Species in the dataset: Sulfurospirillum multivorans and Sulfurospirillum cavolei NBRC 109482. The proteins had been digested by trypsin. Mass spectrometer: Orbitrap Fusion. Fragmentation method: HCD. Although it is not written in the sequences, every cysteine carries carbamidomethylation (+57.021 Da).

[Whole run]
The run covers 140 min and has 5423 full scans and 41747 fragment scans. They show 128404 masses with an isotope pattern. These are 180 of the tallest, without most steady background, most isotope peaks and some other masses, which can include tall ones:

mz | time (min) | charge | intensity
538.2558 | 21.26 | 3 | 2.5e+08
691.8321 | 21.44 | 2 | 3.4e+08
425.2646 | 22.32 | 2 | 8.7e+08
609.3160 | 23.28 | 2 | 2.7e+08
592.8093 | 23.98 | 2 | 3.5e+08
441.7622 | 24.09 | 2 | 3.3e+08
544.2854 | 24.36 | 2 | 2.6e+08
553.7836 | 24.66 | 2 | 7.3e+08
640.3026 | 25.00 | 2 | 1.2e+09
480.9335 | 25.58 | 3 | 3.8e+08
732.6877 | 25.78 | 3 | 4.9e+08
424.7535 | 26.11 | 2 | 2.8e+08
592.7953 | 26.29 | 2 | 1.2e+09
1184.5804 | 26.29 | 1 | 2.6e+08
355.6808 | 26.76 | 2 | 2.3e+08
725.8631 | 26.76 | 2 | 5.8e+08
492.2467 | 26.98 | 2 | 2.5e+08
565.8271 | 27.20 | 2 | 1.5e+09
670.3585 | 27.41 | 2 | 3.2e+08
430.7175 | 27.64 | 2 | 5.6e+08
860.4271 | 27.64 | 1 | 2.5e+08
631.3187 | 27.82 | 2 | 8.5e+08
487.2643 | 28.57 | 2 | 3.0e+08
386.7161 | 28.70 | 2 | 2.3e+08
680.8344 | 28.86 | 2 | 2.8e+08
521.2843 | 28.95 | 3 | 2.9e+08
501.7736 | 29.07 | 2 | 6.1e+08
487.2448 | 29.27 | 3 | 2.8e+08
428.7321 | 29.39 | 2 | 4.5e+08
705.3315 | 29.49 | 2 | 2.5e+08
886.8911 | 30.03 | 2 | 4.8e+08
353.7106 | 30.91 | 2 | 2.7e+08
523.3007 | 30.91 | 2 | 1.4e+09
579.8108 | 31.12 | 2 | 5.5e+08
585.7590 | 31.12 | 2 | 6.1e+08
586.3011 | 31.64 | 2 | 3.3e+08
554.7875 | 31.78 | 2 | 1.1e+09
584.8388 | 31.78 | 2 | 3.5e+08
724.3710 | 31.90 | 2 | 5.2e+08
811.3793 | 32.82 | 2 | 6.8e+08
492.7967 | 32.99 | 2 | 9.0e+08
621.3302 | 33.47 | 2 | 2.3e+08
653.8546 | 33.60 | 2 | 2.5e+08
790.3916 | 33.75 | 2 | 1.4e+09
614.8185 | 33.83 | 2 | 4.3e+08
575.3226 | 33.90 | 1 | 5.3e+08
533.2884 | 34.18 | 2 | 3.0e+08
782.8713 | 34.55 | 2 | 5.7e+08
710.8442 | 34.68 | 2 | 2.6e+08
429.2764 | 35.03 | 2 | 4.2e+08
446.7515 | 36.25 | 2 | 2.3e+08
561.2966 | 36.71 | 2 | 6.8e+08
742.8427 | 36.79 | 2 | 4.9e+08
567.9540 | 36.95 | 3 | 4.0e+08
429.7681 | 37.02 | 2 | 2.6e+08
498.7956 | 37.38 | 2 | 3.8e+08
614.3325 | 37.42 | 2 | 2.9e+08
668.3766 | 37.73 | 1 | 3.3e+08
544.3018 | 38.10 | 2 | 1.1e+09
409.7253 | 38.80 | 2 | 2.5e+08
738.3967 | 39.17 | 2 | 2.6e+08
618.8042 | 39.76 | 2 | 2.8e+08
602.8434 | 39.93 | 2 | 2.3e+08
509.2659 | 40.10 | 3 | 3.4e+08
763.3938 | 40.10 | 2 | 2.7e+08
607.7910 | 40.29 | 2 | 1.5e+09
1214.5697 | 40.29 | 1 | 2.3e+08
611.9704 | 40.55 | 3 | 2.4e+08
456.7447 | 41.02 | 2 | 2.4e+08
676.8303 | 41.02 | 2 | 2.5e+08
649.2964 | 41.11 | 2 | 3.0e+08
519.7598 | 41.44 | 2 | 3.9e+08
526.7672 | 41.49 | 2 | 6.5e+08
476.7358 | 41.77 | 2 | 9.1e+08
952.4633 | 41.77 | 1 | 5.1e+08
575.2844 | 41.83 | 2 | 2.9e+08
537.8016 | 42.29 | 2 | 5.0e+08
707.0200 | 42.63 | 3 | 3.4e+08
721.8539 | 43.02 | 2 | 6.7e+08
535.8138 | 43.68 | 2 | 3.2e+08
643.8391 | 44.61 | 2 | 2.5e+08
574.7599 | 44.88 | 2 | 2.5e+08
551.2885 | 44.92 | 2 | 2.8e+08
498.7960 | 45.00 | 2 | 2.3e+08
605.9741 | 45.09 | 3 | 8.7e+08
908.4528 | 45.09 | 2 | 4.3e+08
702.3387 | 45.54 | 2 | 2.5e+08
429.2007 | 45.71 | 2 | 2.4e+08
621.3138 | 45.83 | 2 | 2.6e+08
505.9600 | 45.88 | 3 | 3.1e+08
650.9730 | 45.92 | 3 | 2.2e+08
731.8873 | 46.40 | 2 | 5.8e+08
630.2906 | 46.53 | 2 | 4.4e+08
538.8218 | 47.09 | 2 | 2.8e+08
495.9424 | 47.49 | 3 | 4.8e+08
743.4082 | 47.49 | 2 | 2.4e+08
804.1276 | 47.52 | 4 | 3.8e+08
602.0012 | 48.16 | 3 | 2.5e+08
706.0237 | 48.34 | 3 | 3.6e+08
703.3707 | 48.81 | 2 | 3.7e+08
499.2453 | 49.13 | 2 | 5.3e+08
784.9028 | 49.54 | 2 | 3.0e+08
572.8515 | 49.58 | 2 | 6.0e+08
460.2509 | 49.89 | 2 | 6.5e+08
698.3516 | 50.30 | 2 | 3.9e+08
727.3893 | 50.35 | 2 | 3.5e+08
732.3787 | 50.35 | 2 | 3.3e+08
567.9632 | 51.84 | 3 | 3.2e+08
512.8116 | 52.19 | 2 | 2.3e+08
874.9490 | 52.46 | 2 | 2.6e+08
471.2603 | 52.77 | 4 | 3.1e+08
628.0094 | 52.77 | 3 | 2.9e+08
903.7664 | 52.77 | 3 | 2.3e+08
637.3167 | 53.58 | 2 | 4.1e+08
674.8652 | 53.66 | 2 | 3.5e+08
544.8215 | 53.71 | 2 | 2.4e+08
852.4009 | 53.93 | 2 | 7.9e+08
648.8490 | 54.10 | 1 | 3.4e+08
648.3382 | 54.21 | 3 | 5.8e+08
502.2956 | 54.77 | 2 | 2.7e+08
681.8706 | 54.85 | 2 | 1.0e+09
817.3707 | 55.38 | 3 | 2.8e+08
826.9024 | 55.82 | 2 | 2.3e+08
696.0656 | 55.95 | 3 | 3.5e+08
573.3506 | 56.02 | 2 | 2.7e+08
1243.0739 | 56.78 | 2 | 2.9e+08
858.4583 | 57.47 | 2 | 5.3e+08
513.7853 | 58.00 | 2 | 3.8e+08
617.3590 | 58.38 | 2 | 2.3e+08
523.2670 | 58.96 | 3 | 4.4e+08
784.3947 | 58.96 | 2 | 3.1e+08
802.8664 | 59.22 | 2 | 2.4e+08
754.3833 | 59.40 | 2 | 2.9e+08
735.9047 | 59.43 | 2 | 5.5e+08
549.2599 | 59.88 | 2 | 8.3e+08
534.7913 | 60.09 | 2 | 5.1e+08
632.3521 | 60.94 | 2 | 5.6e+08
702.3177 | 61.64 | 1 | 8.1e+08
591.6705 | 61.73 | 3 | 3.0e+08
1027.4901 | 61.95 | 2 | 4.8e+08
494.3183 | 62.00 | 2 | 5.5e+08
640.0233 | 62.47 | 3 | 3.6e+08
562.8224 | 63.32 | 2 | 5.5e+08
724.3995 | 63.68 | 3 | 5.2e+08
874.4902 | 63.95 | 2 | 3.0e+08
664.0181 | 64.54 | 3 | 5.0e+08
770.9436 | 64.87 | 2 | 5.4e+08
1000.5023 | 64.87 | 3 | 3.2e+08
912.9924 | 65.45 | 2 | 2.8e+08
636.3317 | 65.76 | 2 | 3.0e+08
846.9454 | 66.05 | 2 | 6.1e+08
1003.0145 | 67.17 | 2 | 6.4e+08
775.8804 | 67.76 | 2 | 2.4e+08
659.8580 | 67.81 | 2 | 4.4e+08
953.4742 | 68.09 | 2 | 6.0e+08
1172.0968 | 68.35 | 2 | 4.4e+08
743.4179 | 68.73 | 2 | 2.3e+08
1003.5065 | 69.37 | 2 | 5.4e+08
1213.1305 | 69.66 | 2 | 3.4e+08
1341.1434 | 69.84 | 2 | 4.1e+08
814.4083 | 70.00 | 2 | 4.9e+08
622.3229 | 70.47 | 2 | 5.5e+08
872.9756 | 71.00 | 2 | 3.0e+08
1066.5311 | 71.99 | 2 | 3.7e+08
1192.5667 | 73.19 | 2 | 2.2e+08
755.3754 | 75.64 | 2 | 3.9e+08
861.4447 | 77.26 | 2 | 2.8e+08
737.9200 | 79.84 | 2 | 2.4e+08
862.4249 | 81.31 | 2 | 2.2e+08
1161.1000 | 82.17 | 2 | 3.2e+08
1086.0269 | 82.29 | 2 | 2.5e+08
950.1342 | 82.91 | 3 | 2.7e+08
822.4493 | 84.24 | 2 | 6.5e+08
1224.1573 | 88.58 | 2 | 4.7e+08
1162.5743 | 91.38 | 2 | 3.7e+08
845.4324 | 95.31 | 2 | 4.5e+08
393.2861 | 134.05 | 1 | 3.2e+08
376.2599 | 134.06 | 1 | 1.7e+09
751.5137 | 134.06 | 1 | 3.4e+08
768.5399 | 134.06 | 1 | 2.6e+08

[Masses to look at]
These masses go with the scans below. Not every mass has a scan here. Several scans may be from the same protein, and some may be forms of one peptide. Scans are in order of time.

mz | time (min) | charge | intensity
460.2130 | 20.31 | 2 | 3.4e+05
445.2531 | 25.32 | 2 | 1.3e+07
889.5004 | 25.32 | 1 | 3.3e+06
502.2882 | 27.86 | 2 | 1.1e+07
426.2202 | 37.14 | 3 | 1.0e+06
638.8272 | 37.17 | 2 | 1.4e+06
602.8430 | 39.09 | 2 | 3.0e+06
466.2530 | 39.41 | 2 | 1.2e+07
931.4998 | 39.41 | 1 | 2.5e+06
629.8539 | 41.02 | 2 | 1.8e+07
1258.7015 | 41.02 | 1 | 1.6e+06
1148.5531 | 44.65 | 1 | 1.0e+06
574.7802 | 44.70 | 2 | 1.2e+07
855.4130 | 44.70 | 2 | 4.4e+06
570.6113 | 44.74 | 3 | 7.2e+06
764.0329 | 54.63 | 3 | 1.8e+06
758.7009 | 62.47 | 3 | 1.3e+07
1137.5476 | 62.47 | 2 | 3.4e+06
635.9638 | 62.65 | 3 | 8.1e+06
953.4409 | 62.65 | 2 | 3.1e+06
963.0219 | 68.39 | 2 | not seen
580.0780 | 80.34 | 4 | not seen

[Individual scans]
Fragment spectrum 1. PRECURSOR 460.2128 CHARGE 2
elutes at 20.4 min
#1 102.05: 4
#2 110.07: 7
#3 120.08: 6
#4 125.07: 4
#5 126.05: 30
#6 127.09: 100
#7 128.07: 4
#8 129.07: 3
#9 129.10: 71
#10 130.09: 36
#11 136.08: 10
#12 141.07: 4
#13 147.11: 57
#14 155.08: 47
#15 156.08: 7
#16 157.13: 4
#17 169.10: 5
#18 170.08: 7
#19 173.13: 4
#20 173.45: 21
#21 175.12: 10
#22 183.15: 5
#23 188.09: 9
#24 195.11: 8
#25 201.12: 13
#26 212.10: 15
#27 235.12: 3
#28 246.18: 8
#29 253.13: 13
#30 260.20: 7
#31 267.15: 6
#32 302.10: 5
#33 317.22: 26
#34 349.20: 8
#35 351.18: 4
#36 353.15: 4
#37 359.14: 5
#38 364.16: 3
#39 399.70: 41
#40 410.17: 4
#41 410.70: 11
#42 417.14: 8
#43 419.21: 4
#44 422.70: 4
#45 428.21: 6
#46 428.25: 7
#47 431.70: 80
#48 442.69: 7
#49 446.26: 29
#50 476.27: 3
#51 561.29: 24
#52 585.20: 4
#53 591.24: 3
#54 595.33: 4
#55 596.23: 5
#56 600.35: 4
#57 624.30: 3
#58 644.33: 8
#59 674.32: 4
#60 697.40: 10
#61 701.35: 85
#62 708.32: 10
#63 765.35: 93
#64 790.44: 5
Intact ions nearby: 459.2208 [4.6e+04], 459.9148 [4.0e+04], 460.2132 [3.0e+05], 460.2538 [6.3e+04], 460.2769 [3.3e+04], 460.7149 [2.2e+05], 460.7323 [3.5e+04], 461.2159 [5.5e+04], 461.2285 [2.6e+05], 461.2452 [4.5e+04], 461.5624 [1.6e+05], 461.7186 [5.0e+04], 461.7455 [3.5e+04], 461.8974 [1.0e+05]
Candidates:
1. GPGM[Oxidation]DEGLK (very high)
Fragment assignments: y1 147.11; y2 260.20; y3 317.22; y4 446.26; y5 561.29; y6 708.32; y7 765.35; y8^2+ 431.70; b2 155.08; b3 212.10; b4 359.14; y1-H2O 129.10; y1-NH3 130.09; y4-H2O 428.25; y6-CH4SO 644.33; y7-CH4SO 701.35; y8-CH4SO^2+ 399.70; y8-H2O^2+ 422.70; b5-CH4SO 410.17; b6-H2O 585.20; b7-CH4SO 596.23; a2 127.09; p-CH4SO^2+ 428.21; internal-DEG 302.10; internal-PGM[Oxidation]D 417.14; immonium E 102.05

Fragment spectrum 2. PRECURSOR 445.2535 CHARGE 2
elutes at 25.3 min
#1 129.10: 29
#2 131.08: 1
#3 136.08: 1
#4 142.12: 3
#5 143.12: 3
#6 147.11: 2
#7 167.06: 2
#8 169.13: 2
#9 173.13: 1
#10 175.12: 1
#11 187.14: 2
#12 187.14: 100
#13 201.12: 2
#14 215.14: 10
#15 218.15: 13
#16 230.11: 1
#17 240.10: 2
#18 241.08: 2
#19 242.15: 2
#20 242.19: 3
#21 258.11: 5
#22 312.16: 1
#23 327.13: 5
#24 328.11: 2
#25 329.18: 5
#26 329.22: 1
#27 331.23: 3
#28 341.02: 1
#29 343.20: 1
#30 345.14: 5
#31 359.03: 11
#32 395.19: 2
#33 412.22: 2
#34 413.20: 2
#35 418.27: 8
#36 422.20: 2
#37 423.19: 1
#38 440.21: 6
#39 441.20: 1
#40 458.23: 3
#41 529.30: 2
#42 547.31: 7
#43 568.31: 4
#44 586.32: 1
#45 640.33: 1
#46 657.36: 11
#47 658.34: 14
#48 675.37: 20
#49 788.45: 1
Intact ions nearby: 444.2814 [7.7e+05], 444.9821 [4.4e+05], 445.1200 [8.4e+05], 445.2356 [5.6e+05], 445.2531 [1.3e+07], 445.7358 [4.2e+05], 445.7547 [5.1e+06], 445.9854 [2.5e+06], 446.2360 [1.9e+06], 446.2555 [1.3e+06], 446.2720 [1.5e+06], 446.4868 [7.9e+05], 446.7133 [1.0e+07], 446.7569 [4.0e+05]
Candidates:
1. TIQESLKA (very high)
Fragment assignments: y2 218.15; y3 331.23; y4 418.27; y5 547.31; y6 675.37; y7 788.45; b2 215.14; b3 343.20; y2-NH3 201.12; y5-H2O 529.30; y6-H2O 657.36; y6-NH3 658.34; y6-H2O^2+ 329.18; a2 187.14; internal-QE-CO 230.11; internal-QE-H2O 240.10; internal-IQ 242.15; internal-LK 242.19; internal-QE 258.11; internal-QES-H2O 327.13; internal-SLK 329.22; internal-QES 345.14; internal-IQES 458.23

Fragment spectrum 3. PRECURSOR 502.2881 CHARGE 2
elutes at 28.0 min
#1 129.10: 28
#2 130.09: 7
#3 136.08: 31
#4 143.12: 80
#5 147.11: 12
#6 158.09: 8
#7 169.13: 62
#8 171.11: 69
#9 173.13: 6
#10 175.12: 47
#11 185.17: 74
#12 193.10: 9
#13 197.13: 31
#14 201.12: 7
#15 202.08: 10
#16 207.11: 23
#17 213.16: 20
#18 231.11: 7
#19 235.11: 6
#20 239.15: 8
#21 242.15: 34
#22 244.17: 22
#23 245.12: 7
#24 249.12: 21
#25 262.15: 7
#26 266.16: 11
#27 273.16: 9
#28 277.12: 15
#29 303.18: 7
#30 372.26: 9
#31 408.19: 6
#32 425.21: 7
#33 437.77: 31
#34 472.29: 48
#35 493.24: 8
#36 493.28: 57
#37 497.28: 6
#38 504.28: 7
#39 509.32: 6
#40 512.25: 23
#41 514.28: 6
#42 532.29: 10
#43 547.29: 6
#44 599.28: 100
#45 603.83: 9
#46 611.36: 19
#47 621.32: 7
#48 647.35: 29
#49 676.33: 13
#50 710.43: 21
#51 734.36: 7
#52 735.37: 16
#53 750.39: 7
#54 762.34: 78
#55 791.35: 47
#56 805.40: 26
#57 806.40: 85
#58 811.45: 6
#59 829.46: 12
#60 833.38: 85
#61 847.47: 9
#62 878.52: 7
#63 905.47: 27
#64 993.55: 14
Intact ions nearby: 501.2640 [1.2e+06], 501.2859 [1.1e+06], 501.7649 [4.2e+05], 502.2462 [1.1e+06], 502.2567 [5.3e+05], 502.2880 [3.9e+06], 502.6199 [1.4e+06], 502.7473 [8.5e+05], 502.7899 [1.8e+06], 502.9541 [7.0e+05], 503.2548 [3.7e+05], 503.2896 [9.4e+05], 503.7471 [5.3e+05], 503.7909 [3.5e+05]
Candidates:
1. EFVRPLSR (very high)
Fragment assignments: y1 175.12; y2 262.15; y4 472.29; y7^2+ 437.77; b2 277.12; b4 532.29; b7 829.46; y1-NH3 158.09; y2-NH3 245.12; y5-NH3 611.36; y6-NH3 710.43; b4-H2O 514.28; b7-H2O 811.45; a2 249.12; p-H2O^2+ 493.28
Likely co-fragmented peptide: GLAYSSYSR (2+, m/z 502.25): b2 171.11; b3 242.15; y3 425.21; y4 512.25; y5 599.28; y6 762.34; y7 833.38

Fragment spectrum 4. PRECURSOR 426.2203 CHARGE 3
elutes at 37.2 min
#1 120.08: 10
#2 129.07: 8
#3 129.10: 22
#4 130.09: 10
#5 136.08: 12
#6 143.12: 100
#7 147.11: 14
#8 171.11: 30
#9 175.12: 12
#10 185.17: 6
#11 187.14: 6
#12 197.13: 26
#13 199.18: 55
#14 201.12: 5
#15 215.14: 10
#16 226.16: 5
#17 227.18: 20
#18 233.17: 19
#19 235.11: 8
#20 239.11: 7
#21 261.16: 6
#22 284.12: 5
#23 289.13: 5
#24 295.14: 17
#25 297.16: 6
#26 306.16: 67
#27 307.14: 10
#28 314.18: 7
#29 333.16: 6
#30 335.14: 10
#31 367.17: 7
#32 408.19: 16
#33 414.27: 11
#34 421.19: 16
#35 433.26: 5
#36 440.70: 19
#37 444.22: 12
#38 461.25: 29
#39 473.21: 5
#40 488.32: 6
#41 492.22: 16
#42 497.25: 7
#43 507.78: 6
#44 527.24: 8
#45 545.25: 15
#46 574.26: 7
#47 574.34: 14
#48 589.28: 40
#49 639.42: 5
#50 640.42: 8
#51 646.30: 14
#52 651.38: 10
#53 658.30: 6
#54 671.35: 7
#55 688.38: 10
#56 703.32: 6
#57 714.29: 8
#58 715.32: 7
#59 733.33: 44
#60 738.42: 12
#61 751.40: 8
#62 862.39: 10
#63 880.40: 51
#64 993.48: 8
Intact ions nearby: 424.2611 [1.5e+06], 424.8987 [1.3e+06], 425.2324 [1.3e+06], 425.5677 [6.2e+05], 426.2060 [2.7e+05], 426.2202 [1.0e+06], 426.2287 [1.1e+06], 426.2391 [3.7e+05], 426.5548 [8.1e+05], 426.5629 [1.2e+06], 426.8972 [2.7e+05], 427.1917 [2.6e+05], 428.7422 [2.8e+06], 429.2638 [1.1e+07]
Candidates:
1. KGQFLNPADMR (very high)
Fragment assignments: y1 175.12; y2 306.16; y3 421.19; y4 492.22; y5 589.28; y5^2+ 295.14; y6 703.32; b3 314.18; b4 461.25; b5 574.34; b6 688.38; y2-NH3 289.13; b3-NH3 297.16; b4-NH3 444.22; b6-NH3 671.35; a4 433.26; internal-PAD 284.12; internal-GQF 333.16; immonium F 120.08
Likely co-fragmented peptide: AVLLFSTHTCK (3+, m/z 426.23): y1 147.11; b2 171.11; y2 307.14; y3 408.19; y4 545.25; y5 646.30; y6 733.33; y7 880.40; y8 993.48

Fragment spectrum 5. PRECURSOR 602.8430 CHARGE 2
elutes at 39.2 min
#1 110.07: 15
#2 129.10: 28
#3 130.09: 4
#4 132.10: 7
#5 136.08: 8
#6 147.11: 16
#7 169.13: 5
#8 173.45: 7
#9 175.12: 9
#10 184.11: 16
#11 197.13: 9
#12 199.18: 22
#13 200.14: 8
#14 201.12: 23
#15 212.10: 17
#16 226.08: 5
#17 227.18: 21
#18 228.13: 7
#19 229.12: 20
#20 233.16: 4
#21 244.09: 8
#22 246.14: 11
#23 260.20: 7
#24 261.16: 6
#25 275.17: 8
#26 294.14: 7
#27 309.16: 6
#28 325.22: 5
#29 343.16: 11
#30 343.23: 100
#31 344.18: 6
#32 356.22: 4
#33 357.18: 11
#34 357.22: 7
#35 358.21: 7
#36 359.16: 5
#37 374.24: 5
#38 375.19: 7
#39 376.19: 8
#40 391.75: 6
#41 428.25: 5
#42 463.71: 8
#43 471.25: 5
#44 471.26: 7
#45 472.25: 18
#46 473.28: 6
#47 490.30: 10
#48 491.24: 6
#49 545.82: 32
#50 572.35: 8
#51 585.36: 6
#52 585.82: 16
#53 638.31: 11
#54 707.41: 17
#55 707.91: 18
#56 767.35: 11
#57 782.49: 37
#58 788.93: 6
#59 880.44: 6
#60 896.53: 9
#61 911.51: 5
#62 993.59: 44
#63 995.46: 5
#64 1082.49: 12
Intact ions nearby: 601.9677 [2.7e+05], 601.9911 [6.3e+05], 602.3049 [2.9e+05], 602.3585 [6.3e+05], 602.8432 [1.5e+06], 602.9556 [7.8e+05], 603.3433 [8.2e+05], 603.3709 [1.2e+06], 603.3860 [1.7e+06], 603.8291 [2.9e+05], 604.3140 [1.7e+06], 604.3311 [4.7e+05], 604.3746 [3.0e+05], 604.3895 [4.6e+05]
Candidates:
1. NPPNPIVLNAR (very high)
Fragment assignments: y1 175.12; y4 473.28; y5 572.35; y7 782.49; y7^2+ 391.75; y8 896.53; y9 993.59; y10^2+ 545.82; b2 212.10; b3 309.16; a2 184.11

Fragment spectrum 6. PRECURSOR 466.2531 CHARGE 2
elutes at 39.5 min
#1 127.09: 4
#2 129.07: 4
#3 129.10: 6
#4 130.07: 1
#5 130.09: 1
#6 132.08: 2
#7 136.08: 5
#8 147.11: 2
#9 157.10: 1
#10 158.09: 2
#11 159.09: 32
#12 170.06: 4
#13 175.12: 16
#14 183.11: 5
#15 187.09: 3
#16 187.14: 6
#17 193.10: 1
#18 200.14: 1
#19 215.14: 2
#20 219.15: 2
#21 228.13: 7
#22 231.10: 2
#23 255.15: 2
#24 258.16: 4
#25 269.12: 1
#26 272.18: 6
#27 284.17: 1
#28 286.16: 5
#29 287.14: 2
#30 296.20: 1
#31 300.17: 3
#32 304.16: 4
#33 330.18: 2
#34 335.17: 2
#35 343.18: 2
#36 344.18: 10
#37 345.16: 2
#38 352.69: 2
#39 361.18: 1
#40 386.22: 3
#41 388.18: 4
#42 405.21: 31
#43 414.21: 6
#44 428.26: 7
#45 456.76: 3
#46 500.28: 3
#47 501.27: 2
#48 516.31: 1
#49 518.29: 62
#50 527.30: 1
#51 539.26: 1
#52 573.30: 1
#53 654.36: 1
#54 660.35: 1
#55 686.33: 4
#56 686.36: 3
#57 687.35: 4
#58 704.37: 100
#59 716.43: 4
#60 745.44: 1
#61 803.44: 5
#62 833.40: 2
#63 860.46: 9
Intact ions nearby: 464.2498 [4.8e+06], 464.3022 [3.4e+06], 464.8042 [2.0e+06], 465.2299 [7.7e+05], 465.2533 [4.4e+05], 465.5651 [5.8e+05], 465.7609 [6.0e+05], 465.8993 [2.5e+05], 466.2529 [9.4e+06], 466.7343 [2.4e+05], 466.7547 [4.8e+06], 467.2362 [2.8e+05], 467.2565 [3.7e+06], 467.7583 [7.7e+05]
Candidates:
1. AGVWLTER (very high)
Fragment assignments: y1 175.12; y2 304.16; y3 405.21; y4 518.29; y5 704.37; y5^2+ 352.69; y6 803.44; y7 860.46; b2 129.07; b3 228.13; b4 414.21; b5 527.30; y1-NH3 158.09; y2-NH3 287.14; y3-NH3 388.18; y4-H2O 500.28; y4-NH3 501.27; y5-H2O 686.36; y5-NH3 687.35; y5-NH3^2+ 344.18; a3 200.14; a4 386.22; internal-GV-CO 129.10; internal-GV 157.10; internal-LT-CO 187.14; internal-LT 215.14; internal-TE 231.10; internal-VW-CO 258.16; internal-WL-CO 272.18; internal-VW 286.16; internal-WL 300.17; internal-GVW 343.18; immonium W 159.09

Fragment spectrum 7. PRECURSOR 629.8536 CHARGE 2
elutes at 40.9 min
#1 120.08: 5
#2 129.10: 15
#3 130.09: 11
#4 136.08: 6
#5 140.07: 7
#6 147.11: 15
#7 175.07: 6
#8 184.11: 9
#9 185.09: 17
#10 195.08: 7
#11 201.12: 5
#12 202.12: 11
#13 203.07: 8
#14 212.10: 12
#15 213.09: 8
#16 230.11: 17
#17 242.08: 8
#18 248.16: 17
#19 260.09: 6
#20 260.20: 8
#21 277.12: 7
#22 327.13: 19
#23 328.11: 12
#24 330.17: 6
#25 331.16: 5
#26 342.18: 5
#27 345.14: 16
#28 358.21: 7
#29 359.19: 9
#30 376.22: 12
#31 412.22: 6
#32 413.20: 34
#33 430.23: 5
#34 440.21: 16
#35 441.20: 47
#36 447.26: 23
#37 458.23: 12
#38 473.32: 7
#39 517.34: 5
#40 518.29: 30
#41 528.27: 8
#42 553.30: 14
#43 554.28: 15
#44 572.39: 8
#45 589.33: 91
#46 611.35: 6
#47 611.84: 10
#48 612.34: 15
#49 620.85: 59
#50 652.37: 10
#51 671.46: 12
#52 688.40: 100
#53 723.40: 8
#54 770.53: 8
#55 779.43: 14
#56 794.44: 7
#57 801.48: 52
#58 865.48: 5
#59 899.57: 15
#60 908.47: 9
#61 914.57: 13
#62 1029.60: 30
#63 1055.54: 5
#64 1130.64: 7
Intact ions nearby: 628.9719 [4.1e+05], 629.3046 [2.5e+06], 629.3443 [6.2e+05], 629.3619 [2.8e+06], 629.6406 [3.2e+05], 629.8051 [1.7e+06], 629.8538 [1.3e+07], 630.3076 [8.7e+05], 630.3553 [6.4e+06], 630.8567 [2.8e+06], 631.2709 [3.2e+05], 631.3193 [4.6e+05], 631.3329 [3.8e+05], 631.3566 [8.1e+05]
Candidates:
1. QTDLLVAAAQTK (very high)
Fragment assignments: y1 147.11; y2 248.16; y3 376.22; y4 447.26; y5 518.29; y6 589.33; y7 688.40; y8 801.48; y9 914.57; y10 1029.60; y11 1130.64; b2 230.11; b3 345.14; b4 458.23; y1-H2O 129.10; y1-NH3 130.09; y3-H2O 358.21; y3-NH3 359.19; y4-NH3 430.23; b2-H2O 212.10; b2-NH3 213.09; b3-H2O 327.13; b3-NH3 328.11; b4-H2O 440.21; b4-NH3 441.20; b5-H2O 553.30; b5-NH3 554.28; b6-H2O 652.37; b7-H2O 723.40; b8-H2O 794.44; b9-H2O 865.48; a2 202.12; p-H2O^2+ 620.85; internal-TDL 330.17; internal-AAAQ 342.18
Likely co-fragmented peptide: SDFEFDKELK (2+, m/z 629.30): b2 203.07; y2 260.20; y4 517.34; y6 779.43; y7 908.47; y8 1055.54

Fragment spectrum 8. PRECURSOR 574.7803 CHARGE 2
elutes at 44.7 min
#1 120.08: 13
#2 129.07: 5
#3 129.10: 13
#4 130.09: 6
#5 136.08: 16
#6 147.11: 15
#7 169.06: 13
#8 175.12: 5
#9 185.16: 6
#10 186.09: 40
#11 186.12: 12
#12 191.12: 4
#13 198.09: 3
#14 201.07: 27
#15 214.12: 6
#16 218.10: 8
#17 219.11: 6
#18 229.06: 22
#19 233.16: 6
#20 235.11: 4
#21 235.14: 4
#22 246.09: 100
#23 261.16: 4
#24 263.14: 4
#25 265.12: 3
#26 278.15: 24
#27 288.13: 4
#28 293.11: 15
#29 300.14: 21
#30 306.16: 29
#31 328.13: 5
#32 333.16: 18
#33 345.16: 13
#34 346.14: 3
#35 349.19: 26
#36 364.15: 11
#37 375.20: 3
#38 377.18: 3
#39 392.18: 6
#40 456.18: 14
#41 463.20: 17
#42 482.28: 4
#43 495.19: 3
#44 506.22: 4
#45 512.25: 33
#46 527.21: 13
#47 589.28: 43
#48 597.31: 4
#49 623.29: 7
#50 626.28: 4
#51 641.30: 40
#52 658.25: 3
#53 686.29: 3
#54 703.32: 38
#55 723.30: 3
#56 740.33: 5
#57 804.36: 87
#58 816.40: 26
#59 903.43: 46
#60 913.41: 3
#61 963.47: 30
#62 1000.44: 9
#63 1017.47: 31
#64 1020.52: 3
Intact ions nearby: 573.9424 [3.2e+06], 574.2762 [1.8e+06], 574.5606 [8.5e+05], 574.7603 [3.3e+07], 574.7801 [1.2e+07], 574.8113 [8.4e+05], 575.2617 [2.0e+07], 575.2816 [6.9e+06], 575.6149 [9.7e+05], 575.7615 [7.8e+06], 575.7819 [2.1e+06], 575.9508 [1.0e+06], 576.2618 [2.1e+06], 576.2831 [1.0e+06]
Relative to scan 4, this peptide measures about 128.09 Da lighter. Shared peaks include scan 4's y1, y2, y5 and y6. Moved by the same mass: that scan's b3 to 186.09 (b2 here), b4 to 333.16 (b3 here).
Candidates:
1. GQFLNPADMR (very high)
Fragment assignments: y1 175.12; y2 306.16; y5 589.28; y6 703.32; y7 816.40; y8 963.47; b2 186.09; b3 333.16; y6-NH3 686.29; b2-NH3 169.06; internal-FLN 375.20; immonium F 120.08
Likely co-fragmented peptide: MNVYEYAMK (2+, m/z 574.76): y1 147.11; b2 246.09; y2 278.15; b3 345.16; y3 349.19; y4 512.25; y5 641.30; y6 804.36; y7 903.43; y8 1017.47

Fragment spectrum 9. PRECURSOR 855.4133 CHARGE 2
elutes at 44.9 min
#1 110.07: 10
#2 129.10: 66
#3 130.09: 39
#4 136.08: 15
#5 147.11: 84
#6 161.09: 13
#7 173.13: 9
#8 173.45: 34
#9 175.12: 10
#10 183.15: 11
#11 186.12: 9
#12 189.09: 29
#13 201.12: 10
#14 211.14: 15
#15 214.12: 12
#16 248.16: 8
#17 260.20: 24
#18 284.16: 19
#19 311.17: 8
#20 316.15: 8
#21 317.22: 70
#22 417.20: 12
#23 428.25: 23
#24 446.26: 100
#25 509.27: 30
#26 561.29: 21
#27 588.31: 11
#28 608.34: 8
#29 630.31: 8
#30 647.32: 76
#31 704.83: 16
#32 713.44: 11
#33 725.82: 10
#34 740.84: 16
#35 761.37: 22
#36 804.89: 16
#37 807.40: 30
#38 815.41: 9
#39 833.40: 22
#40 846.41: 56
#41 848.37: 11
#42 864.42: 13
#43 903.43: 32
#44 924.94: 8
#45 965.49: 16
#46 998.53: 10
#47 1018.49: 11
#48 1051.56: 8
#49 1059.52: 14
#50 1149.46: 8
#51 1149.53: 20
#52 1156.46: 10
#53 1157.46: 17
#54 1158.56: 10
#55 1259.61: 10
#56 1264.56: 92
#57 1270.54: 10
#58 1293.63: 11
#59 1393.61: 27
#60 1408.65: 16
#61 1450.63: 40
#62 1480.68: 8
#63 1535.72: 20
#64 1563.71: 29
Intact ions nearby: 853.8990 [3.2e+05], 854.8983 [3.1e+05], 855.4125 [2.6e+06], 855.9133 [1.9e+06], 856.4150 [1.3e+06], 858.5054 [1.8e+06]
Against scan 1, the neutral mass is about 790.40 Da heavier. Shared peaks include scan 1's y1, y2, y3, y4 and y5. Moved by the same mass: that scan's b4 to 1149.53 (b11 here).
Candidates:
1. TSIDSFRGPGMDEGLK (very high)
Fragment assignments: y1 147.11; y2 260.20; y3 317.22; y4 446.26; y5 561.29; y8 846.41; y9 903.43; y10 1059.52; y12 1293.63; y12^2+ 647.32; y13 1408.65; y13^2+ 704.83; y14^2+ 761.37; y15^2+ 804.89; b2 189.09; b4 417.20; b7 807.40; b8 864.42; b10 1018.49; b11 1149.53; b12 1264.56; b13 1393.61; b14 1450.63; b14^2+ 725.82; b15 1563.71; y1-H2O 129.10; y1-NH3 130.09; y4-H2O 428.25; b3-H2O 284.16; a2 161.09; a15 1535.72; internal-SI-CO 173.13; internal-SI 201.12; internal-SID 316.15

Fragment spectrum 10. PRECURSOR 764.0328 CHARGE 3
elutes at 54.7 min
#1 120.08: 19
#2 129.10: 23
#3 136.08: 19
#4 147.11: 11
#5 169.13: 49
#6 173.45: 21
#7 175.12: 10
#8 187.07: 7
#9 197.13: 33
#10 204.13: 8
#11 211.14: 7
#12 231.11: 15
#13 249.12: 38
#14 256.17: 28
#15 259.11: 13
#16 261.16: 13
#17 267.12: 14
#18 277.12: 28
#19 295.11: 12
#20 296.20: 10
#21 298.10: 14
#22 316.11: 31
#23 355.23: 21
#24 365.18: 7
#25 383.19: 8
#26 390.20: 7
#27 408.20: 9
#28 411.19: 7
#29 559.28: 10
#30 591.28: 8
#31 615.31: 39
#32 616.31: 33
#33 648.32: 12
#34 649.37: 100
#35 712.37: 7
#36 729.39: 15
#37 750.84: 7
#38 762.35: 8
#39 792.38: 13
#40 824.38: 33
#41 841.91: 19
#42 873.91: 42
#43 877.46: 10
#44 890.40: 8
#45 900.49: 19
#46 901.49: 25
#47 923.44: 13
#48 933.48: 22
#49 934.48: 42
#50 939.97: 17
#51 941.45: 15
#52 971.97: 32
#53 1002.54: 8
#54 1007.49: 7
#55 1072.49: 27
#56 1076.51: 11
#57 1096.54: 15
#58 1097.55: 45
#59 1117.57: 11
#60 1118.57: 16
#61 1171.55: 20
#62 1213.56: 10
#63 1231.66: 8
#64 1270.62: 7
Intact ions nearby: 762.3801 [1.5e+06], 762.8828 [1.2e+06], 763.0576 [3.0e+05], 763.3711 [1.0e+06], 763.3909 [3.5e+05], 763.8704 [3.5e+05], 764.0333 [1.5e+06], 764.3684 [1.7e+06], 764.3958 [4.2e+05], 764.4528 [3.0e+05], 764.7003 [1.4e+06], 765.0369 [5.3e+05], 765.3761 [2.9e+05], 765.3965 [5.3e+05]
Candidates:
1. EFAPVVFDATHSVQM[Oxidation]PGAEGGK (very high)
Fragment assignments: y1 147.11; y2 204.13; y3 261.16; y4 390.20; y7 615.31; y8 762.35; y9 890.40; y11 1076.51; y12 1213.56; y15^2+ 750.84; y16^2+ 824.38; y17^2+ 873.91; y18^2+ 923.44; y19^2+ 971.97; y19^3+ 648.32; y20^2+ 1007.49; b2 277.12; b21^2+ 1072.49; y1-H2O 129.10; y16-CH4SO^2+ 792.38; y17-CH4SO^2+ 841.91; y19-CH4SO^2+ 939.97; b2-H2O 259.11; a2 249.12; internal-PVV 296.20; immonium F 120.08

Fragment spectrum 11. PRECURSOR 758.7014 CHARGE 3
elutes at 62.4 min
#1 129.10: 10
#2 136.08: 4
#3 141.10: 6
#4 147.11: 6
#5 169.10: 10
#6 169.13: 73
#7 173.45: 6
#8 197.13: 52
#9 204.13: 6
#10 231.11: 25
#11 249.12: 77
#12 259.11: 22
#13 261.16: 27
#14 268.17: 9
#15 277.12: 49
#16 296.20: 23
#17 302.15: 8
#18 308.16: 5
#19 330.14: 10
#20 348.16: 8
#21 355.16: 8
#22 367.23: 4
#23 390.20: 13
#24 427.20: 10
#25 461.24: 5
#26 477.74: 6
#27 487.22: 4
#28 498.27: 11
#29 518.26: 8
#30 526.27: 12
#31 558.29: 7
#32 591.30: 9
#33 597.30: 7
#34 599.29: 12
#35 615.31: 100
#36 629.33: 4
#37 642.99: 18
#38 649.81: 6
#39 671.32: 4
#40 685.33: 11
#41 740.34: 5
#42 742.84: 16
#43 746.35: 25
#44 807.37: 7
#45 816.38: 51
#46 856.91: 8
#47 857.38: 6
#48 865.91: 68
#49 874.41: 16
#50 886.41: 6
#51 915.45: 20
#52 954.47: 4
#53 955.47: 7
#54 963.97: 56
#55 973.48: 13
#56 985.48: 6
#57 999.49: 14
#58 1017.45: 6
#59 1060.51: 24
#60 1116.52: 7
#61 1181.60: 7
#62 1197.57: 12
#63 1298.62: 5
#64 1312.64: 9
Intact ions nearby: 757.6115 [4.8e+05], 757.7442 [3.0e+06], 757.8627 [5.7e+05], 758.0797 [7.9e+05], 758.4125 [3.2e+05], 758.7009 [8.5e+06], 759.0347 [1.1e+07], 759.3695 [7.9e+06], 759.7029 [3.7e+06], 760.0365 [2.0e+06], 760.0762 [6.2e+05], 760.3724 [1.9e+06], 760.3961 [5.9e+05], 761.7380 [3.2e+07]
Compared with scan 10, the neutral mass is about 15.99 Da lighter. The peaks in common include scan 10's b2, y1, y2, y3, y4 and y7. Shifted by that mass, divided by the ion's charge: that scan's y8 to 746.35, y9 to 874.41, y11 to 1060.51, y12 to 1197.57, y15^2+ to 742.84.
Candidates:
1. EFAPVVFDATHSVQMPGAEGGK (very high)
Fragment assignments: y1 147.11; y2 204.13; y3 261.16; y4 390.20; y5 461.24; y6 518.26; y7 615.31; y7^2+ 308.16; y8 746.35; y9 874.41; y10 973.48; y11 1060.51; y12 1197.57; y12^2+ 599.29; y13 1298.62; y13^2+ 649.81; y14^2+ 685.33; y15^2+ 742.84; y16^2+ 816.38; y17^2+ 865.91; y18^2+ 915.45; y19^2+ 963.97; y19^3+ 642.99; y20^2+ 999.49; b2 277.12; b3 348.16; y1-H2O 129.10; y7-H2O 597.30; y9-NH3 857.38; y10-H2O 955.47; y16-H2O^2+ 807.37; y17-H2O^2+ 856.91; b2-H2O 259.11; b3-H2O 330.14; b4-H2O 427.20; b5-H2O 526.27; a2 249.12; internal-AP-CO 141.10; internal-AP 169.10; internal-PV-CO 169.13; internal-PV 197.13; internal-APV 268.17; internal-PVV 296.20; internal-PGAE 355.16; internal-APVV 367.23; internal-PVVFD 558.29; internal-PVVFDA 629.33

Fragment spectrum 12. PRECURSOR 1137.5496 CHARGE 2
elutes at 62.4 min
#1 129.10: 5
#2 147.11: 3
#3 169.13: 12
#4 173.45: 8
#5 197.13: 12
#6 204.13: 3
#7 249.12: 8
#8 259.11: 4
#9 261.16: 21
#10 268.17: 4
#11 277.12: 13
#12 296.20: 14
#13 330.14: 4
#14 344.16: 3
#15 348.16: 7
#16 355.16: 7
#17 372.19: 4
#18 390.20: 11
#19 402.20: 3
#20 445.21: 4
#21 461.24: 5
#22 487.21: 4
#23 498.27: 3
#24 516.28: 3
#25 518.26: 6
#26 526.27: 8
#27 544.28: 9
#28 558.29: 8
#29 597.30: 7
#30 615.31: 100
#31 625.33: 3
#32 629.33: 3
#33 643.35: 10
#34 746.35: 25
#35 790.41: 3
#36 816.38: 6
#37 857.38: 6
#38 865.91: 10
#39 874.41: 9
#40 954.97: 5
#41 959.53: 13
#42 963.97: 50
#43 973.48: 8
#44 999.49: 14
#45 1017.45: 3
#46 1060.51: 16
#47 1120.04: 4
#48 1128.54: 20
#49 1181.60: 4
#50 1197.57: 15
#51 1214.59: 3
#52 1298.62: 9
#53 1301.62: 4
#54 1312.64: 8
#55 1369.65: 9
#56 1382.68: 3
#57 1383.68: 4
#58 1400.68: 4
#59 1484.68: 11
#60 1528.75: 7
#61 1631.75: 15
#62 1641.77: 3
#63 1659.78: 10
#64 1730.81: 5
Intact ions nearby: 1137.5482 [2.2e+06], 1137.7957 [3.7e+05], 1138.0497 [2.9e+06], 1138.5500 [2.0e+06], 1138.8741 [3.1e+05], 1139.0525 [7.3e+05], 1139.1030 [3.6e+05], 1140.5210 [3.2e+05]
Same neutral mass as scan 11, in a different charge state and at about the same time. Recurring here: scan 11's y10, y11, y12, y13, y16^2+, y17^2+, y19^2+ and y20^2+.
Candidates:
1. EFAPVVFDATHSVQMPGAEGGK (very high)
Fragment assignments: y1 147.11; y2 204.13; y3 261.16; y4 390.20; y5 461.24; y6 518.26; y7 615.31; y8 746.35; y9 874.41; y10 973.48; y11 1060.51; y12 1197.57; y13 1298.62; y14 1369.65; y15 1484.68; y16 1631.75; y16^2+ 816.38; y17 1730.81; y17^2+ 865.91; y19^2+ 963.97; y20^2+ 999.49; b2 277.12; b3 348.16; b4 445.21; b5 544.28; b6 643.35; b7 790.41; b11 1214.59; b12 1301.62; b13 1400.68; b14 1528.75; b15 1659.78; y1-H2O 129.10; y4-H2O 372.19; y7-H2O 597.30; y9-NH3 857.38; y19-H2O^2+ 954.97; b2-H2O 259.11; b3-H2O 330.14; b5-H2O 526.27; b6-H2O 625.33; b13-H2O 1382.68; b15-H2O 1641.77; a2 249.12; a5 516.28; p-H2O^2+ 1128.54; internal-PV-CO 169.13; internal-PV 197.13; internal-APV 268.17; internal-PVV 296.20; internal-PGAE 355.16; internal-PVVFD 558.29; internal-PVVFDA 629.33; b13-H2O M+1 1383.68

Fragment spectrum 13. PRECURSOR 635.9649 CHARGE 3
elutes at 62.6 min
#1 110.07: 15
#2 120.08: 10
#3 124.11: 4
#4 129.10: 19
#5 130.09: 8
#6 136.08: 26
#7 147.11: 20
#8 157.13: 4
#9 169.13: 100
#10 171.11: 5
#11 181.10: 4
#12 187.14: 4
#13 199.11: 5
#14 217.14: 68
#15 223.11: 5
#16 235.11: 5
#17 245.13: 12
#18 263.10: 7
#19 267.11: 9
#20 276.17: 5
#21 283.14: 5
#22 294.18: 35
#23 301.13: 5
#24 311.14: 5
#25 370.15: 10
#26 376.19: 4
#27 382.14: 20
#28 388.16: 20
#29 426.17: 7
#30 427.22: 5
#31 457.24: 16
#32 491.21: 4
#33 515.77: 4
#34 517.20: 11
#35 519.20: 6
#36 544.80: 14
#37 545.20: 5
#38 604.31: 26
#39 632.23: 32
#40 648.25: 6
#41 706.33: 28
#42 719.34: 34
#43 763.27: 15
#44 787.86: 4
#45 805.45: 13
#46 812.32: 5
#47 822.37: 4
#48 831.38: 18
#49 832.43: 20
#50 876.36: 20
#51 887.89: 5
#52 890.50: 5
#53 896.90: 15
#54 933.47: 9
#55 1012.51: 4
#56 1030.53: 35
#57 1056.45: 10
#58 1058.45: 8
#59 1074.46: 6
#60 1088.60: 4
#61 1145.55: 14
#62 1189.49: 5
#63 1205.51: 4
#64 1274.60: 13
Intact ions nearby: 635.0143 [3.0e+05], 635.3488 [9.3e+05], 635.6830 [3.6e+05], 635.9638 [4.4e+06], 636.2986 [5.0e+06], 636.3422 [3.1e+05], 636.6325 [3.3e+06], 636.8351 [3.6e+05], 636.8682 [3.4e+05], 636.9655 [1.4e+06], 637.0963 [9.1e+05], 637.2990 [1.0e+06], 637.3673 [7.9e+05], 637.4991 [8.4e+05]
Candidates:
1. LMSYHEDPTIDFYFK (very high)
Fragment assignments: y1 147.11; y2 294.18; y3 457.24; y4 604.31; y5 719.34; y6 832.43; y7 933.47; y8 1030.53; y8^2+ 515.77; y9 1145.55; y10 1274.60; y11^2+ 706.33; y12^2+ 787.86; y13^2+ 831.38; y14^2+ 896.90; b2 245.13; b7 876.36; b9 1074.46; y1-H2O 129.10; y1-NH3 130.09; y2-H2O 276.17; y8-H2O 1012.51; y13-H2O^2+ 822.37; y14-H2O^2+ 887.89; b9-H2O 1056.45; a2 217.14; internal-PT-CO 171.11; internal-PT-H2O 181.10; internal-PT 199.11; internal-DF-CO 235.11; internal-DF 263.10; internal-HE 267.11; internal-FY-CO 283.14; internal-YH 301.13; internal-FY 311.14; internal-SYH-H2O 370.15; internal-IDF 376.19; internal-HED 382.14; internal-SYH 388.16; internal-DFY 426.17; internal-DPTI 427.22; internal-SYHE 517.20; internal-MSYH 519.20; internal-YHED 545.20; immonium H 110.07; immonium F 120.08; immonium Y 136.08

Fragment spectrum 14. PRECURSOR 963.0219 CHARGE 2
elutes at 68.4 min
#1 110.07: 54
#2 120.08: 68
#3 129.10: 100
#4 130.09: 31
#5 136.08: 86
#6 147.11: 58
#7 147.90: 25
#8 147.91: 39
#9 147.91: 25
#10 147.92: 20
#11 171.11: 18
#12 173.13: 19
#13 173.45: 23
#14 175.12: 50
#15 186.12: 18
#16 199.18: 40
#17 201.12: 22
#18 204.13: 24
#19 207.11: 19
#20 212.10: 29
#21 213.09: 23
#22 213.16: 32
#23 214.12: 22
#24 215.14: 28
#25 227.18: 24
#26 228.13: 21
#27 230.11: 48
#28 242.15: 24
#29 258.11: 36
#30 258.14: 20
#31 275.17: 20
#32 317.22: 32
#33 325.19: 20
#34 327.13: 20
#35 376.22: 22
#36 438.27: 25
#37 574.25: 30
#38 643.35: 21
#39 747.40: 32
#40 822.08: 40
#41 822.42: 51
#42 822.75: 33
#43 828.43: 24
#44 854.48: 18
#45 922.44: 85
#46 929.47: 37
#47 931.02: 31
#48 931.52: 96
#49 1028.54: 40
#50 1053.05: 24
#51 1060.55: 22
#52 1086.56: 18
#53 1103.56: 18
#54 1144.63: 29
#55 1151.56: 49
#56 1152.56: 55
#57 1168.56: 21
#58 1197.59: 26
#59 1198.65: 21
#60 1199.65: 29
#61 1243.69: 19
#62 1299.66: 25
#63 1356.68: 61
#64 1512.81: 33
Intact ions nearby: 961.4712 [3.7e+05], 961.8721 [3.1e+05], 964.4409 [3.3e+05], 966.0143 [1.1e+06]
Candidates:
1. ILQTIGNFSEYTALQVK (high)
Fragment assignments: y1 147.11; y11 1299.66; y12 1356.68; b2 227.18; y1-H2O 129.10; y1-NH3 130.09; b4-H2O 438.27; b10-NH3 1086.56; a2 199.18; immonium F 120.08; immonium Y 136.08
Likely co-fragmented peptide: SSTSM[Oxidation]SADGPMNLYNAVNVAINKETAGK (3+, m/z 962.79): y2 204.13; y3 275.17; y4 376.22; y7 747.40; y9 931.52; y11 1144.63; y12 1243.69

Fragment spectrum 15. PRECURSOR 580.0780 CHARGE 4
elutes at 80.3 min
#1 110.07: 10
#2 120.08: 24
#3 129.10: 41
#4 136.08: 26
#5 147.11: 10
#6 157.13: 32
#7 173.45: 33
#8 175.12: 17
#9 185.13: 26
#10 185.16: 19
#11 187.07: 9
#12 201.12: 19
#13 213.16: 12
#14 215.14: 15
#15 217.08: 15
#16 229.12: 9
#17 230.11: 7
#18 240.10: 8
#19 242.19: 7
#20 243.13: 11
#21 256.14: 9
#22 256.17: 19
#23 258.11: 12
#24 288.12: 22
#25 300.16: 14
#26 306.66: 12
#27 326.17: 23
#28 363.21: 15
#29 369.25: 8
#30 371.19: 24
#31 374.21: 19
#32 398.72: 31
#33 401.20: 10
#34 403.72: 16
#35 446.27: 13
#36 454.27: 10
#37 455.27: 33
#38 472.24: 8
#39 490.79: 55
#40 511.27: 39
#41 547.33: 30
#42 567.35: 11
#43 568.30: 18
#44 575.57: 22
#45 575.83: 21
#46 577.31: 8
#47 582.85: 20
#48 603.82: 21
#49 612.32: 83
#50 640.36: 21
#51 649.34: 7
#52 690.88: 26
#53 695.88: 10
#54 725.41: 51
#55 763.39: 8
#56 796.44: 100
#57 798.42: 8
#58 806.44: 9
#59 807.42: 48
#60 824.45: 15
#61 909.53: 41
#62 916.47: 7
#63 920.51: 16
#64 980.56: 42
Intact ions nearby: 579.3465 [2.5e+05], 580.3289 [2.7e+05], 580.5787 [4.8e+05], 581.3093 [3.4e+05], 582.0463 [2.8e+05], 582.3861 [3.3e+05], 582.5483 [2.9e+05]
Candidates:
1. QEIKPLDITDAIAIAITHAQR (very high)
Fragment assignments: y1 175.12; y3 374.21; y4 511.27; y4^2+ 256.14; y5 612.32; y5^2+ 306.66; y6 725.41; y6^2+ 363.21; y7 796.44; y7^2+ 398.72; y8 909.53; y8^2+ 455.27; y9 980.56; y9^2+ 490.79; y10^2+ 547.33; y11^2+ 582.85; y12^2+ 640.36; y13^2+ 690.88; b2 258.11; b3 371.19; b7 824.45; b10^2+ 577.31; b2-H2O 240.10; b7-H2O 806.44; b7-NH3 807.42; b7-H2O^2+ 403.72; b8-NH3 920.51; b10-H2O^2+ 568.30; b11-H2O^2+ 603.82; b13-H2O^2+ 695.88; a2 230.11; p-H2O^4+ 575.57; p-NH3^4+ 575.83; internal-AI-CO 157.13; internal-AI 185.13; internal-DA 187.07; internal-LD-CO 201.12; internal-IT 215.14; internal-TD 217.08; internal-LD 229.12; internal-IK 242.19; internal-EI 243.13; internal-AIA 256.17; internal-TDA 288.12; internal-DAI 300.16; internal-PLD 326.17; internal-AIAI 369.25; internal-ITDA 401.20; internal-KPLD 454.27; immonium H 110.07

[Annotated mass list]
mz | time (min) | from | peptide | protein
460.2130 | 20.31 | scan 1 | GPGM[Oxidation]DEGLK | kdsA
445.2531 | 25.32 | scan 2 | TIQESLKA | kdsA
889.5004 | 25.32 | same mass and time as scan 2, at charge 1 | TIQESLKA | kdsA
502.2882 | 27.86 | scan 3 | EFVRPLSR | kdsA
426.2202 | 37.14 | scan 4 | KGQFLNPADMR | kdsA
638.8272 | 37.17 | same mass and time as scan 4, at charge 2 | KGQFLNPADMR | kdsA
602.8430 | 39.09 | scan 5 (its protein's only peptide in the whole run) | NPPNPIVLNAR | Periplasmic leucine/isoleucine/valine-binding protein (A0AA86AIT2) (rests on one peptide)
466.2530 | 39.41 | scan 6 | AGVWLTER | kdsA
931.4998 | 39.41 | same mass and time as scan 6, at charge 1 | AGVWLTER | kdsA
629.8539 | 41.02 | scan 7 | QTDLLVAAAQTK | kdsA
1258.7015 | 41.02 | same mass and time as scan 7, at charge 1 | QTDLLVAAAQTK | kdsA
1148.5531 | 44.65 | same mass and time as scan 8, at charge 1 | GQFLNPADMR | kdsA
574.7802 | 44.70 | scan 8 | GQFLNPADMR | kdsA
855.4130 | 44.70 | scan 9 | TSIDSFRGPGMDEGLK | kdsA
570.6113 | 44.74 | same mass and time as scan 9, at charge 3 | TSIDSFRGPGMDEGLK | kdsA
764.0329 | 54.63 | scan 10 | EFAPVVFDATHSVQM[Oxidation]PGAEGGK | kdsA
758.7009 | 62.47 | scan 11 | EFAPVVFDATHSVQMPGAEGGK | kdsA
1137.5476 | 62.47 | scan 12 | EFAPVVFDATHSVQMPGAEGGK | kdsA
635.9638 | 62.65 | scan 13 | LMSYHEDPTIDFYFK | kdsA
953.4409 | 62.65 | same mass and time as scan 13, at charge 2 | LMSYHEDPTIDFYFK | kdsA
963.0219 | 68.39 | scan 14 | ILQTIGNFSEYTALQVK | ruvC
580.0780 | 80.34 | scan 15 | QEIKPLDITDAIAIAITHAQR | ruvC

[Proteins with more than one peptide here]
- Scans 1, 2, 3, 4, 6, 7, 8, 9, 10, 11, 12 and 13: 10 peptides of 2-dehydro-3-deoxyphosphooctonate aldolase (kdsA, A0AA86E3C9). These scans cover residues 23-37, 46-61, 103-114, 121-131, 154-161, 182-203, 209-216 and 259-266 of its 266 residues.
- Scans 14 and 15: 2 peptides of Crossover junction endodeoxyribonuclease RuvC (ruvC, A0AA86AR91). These scans cover residues 91-107 and 133-153 of its 157 residues.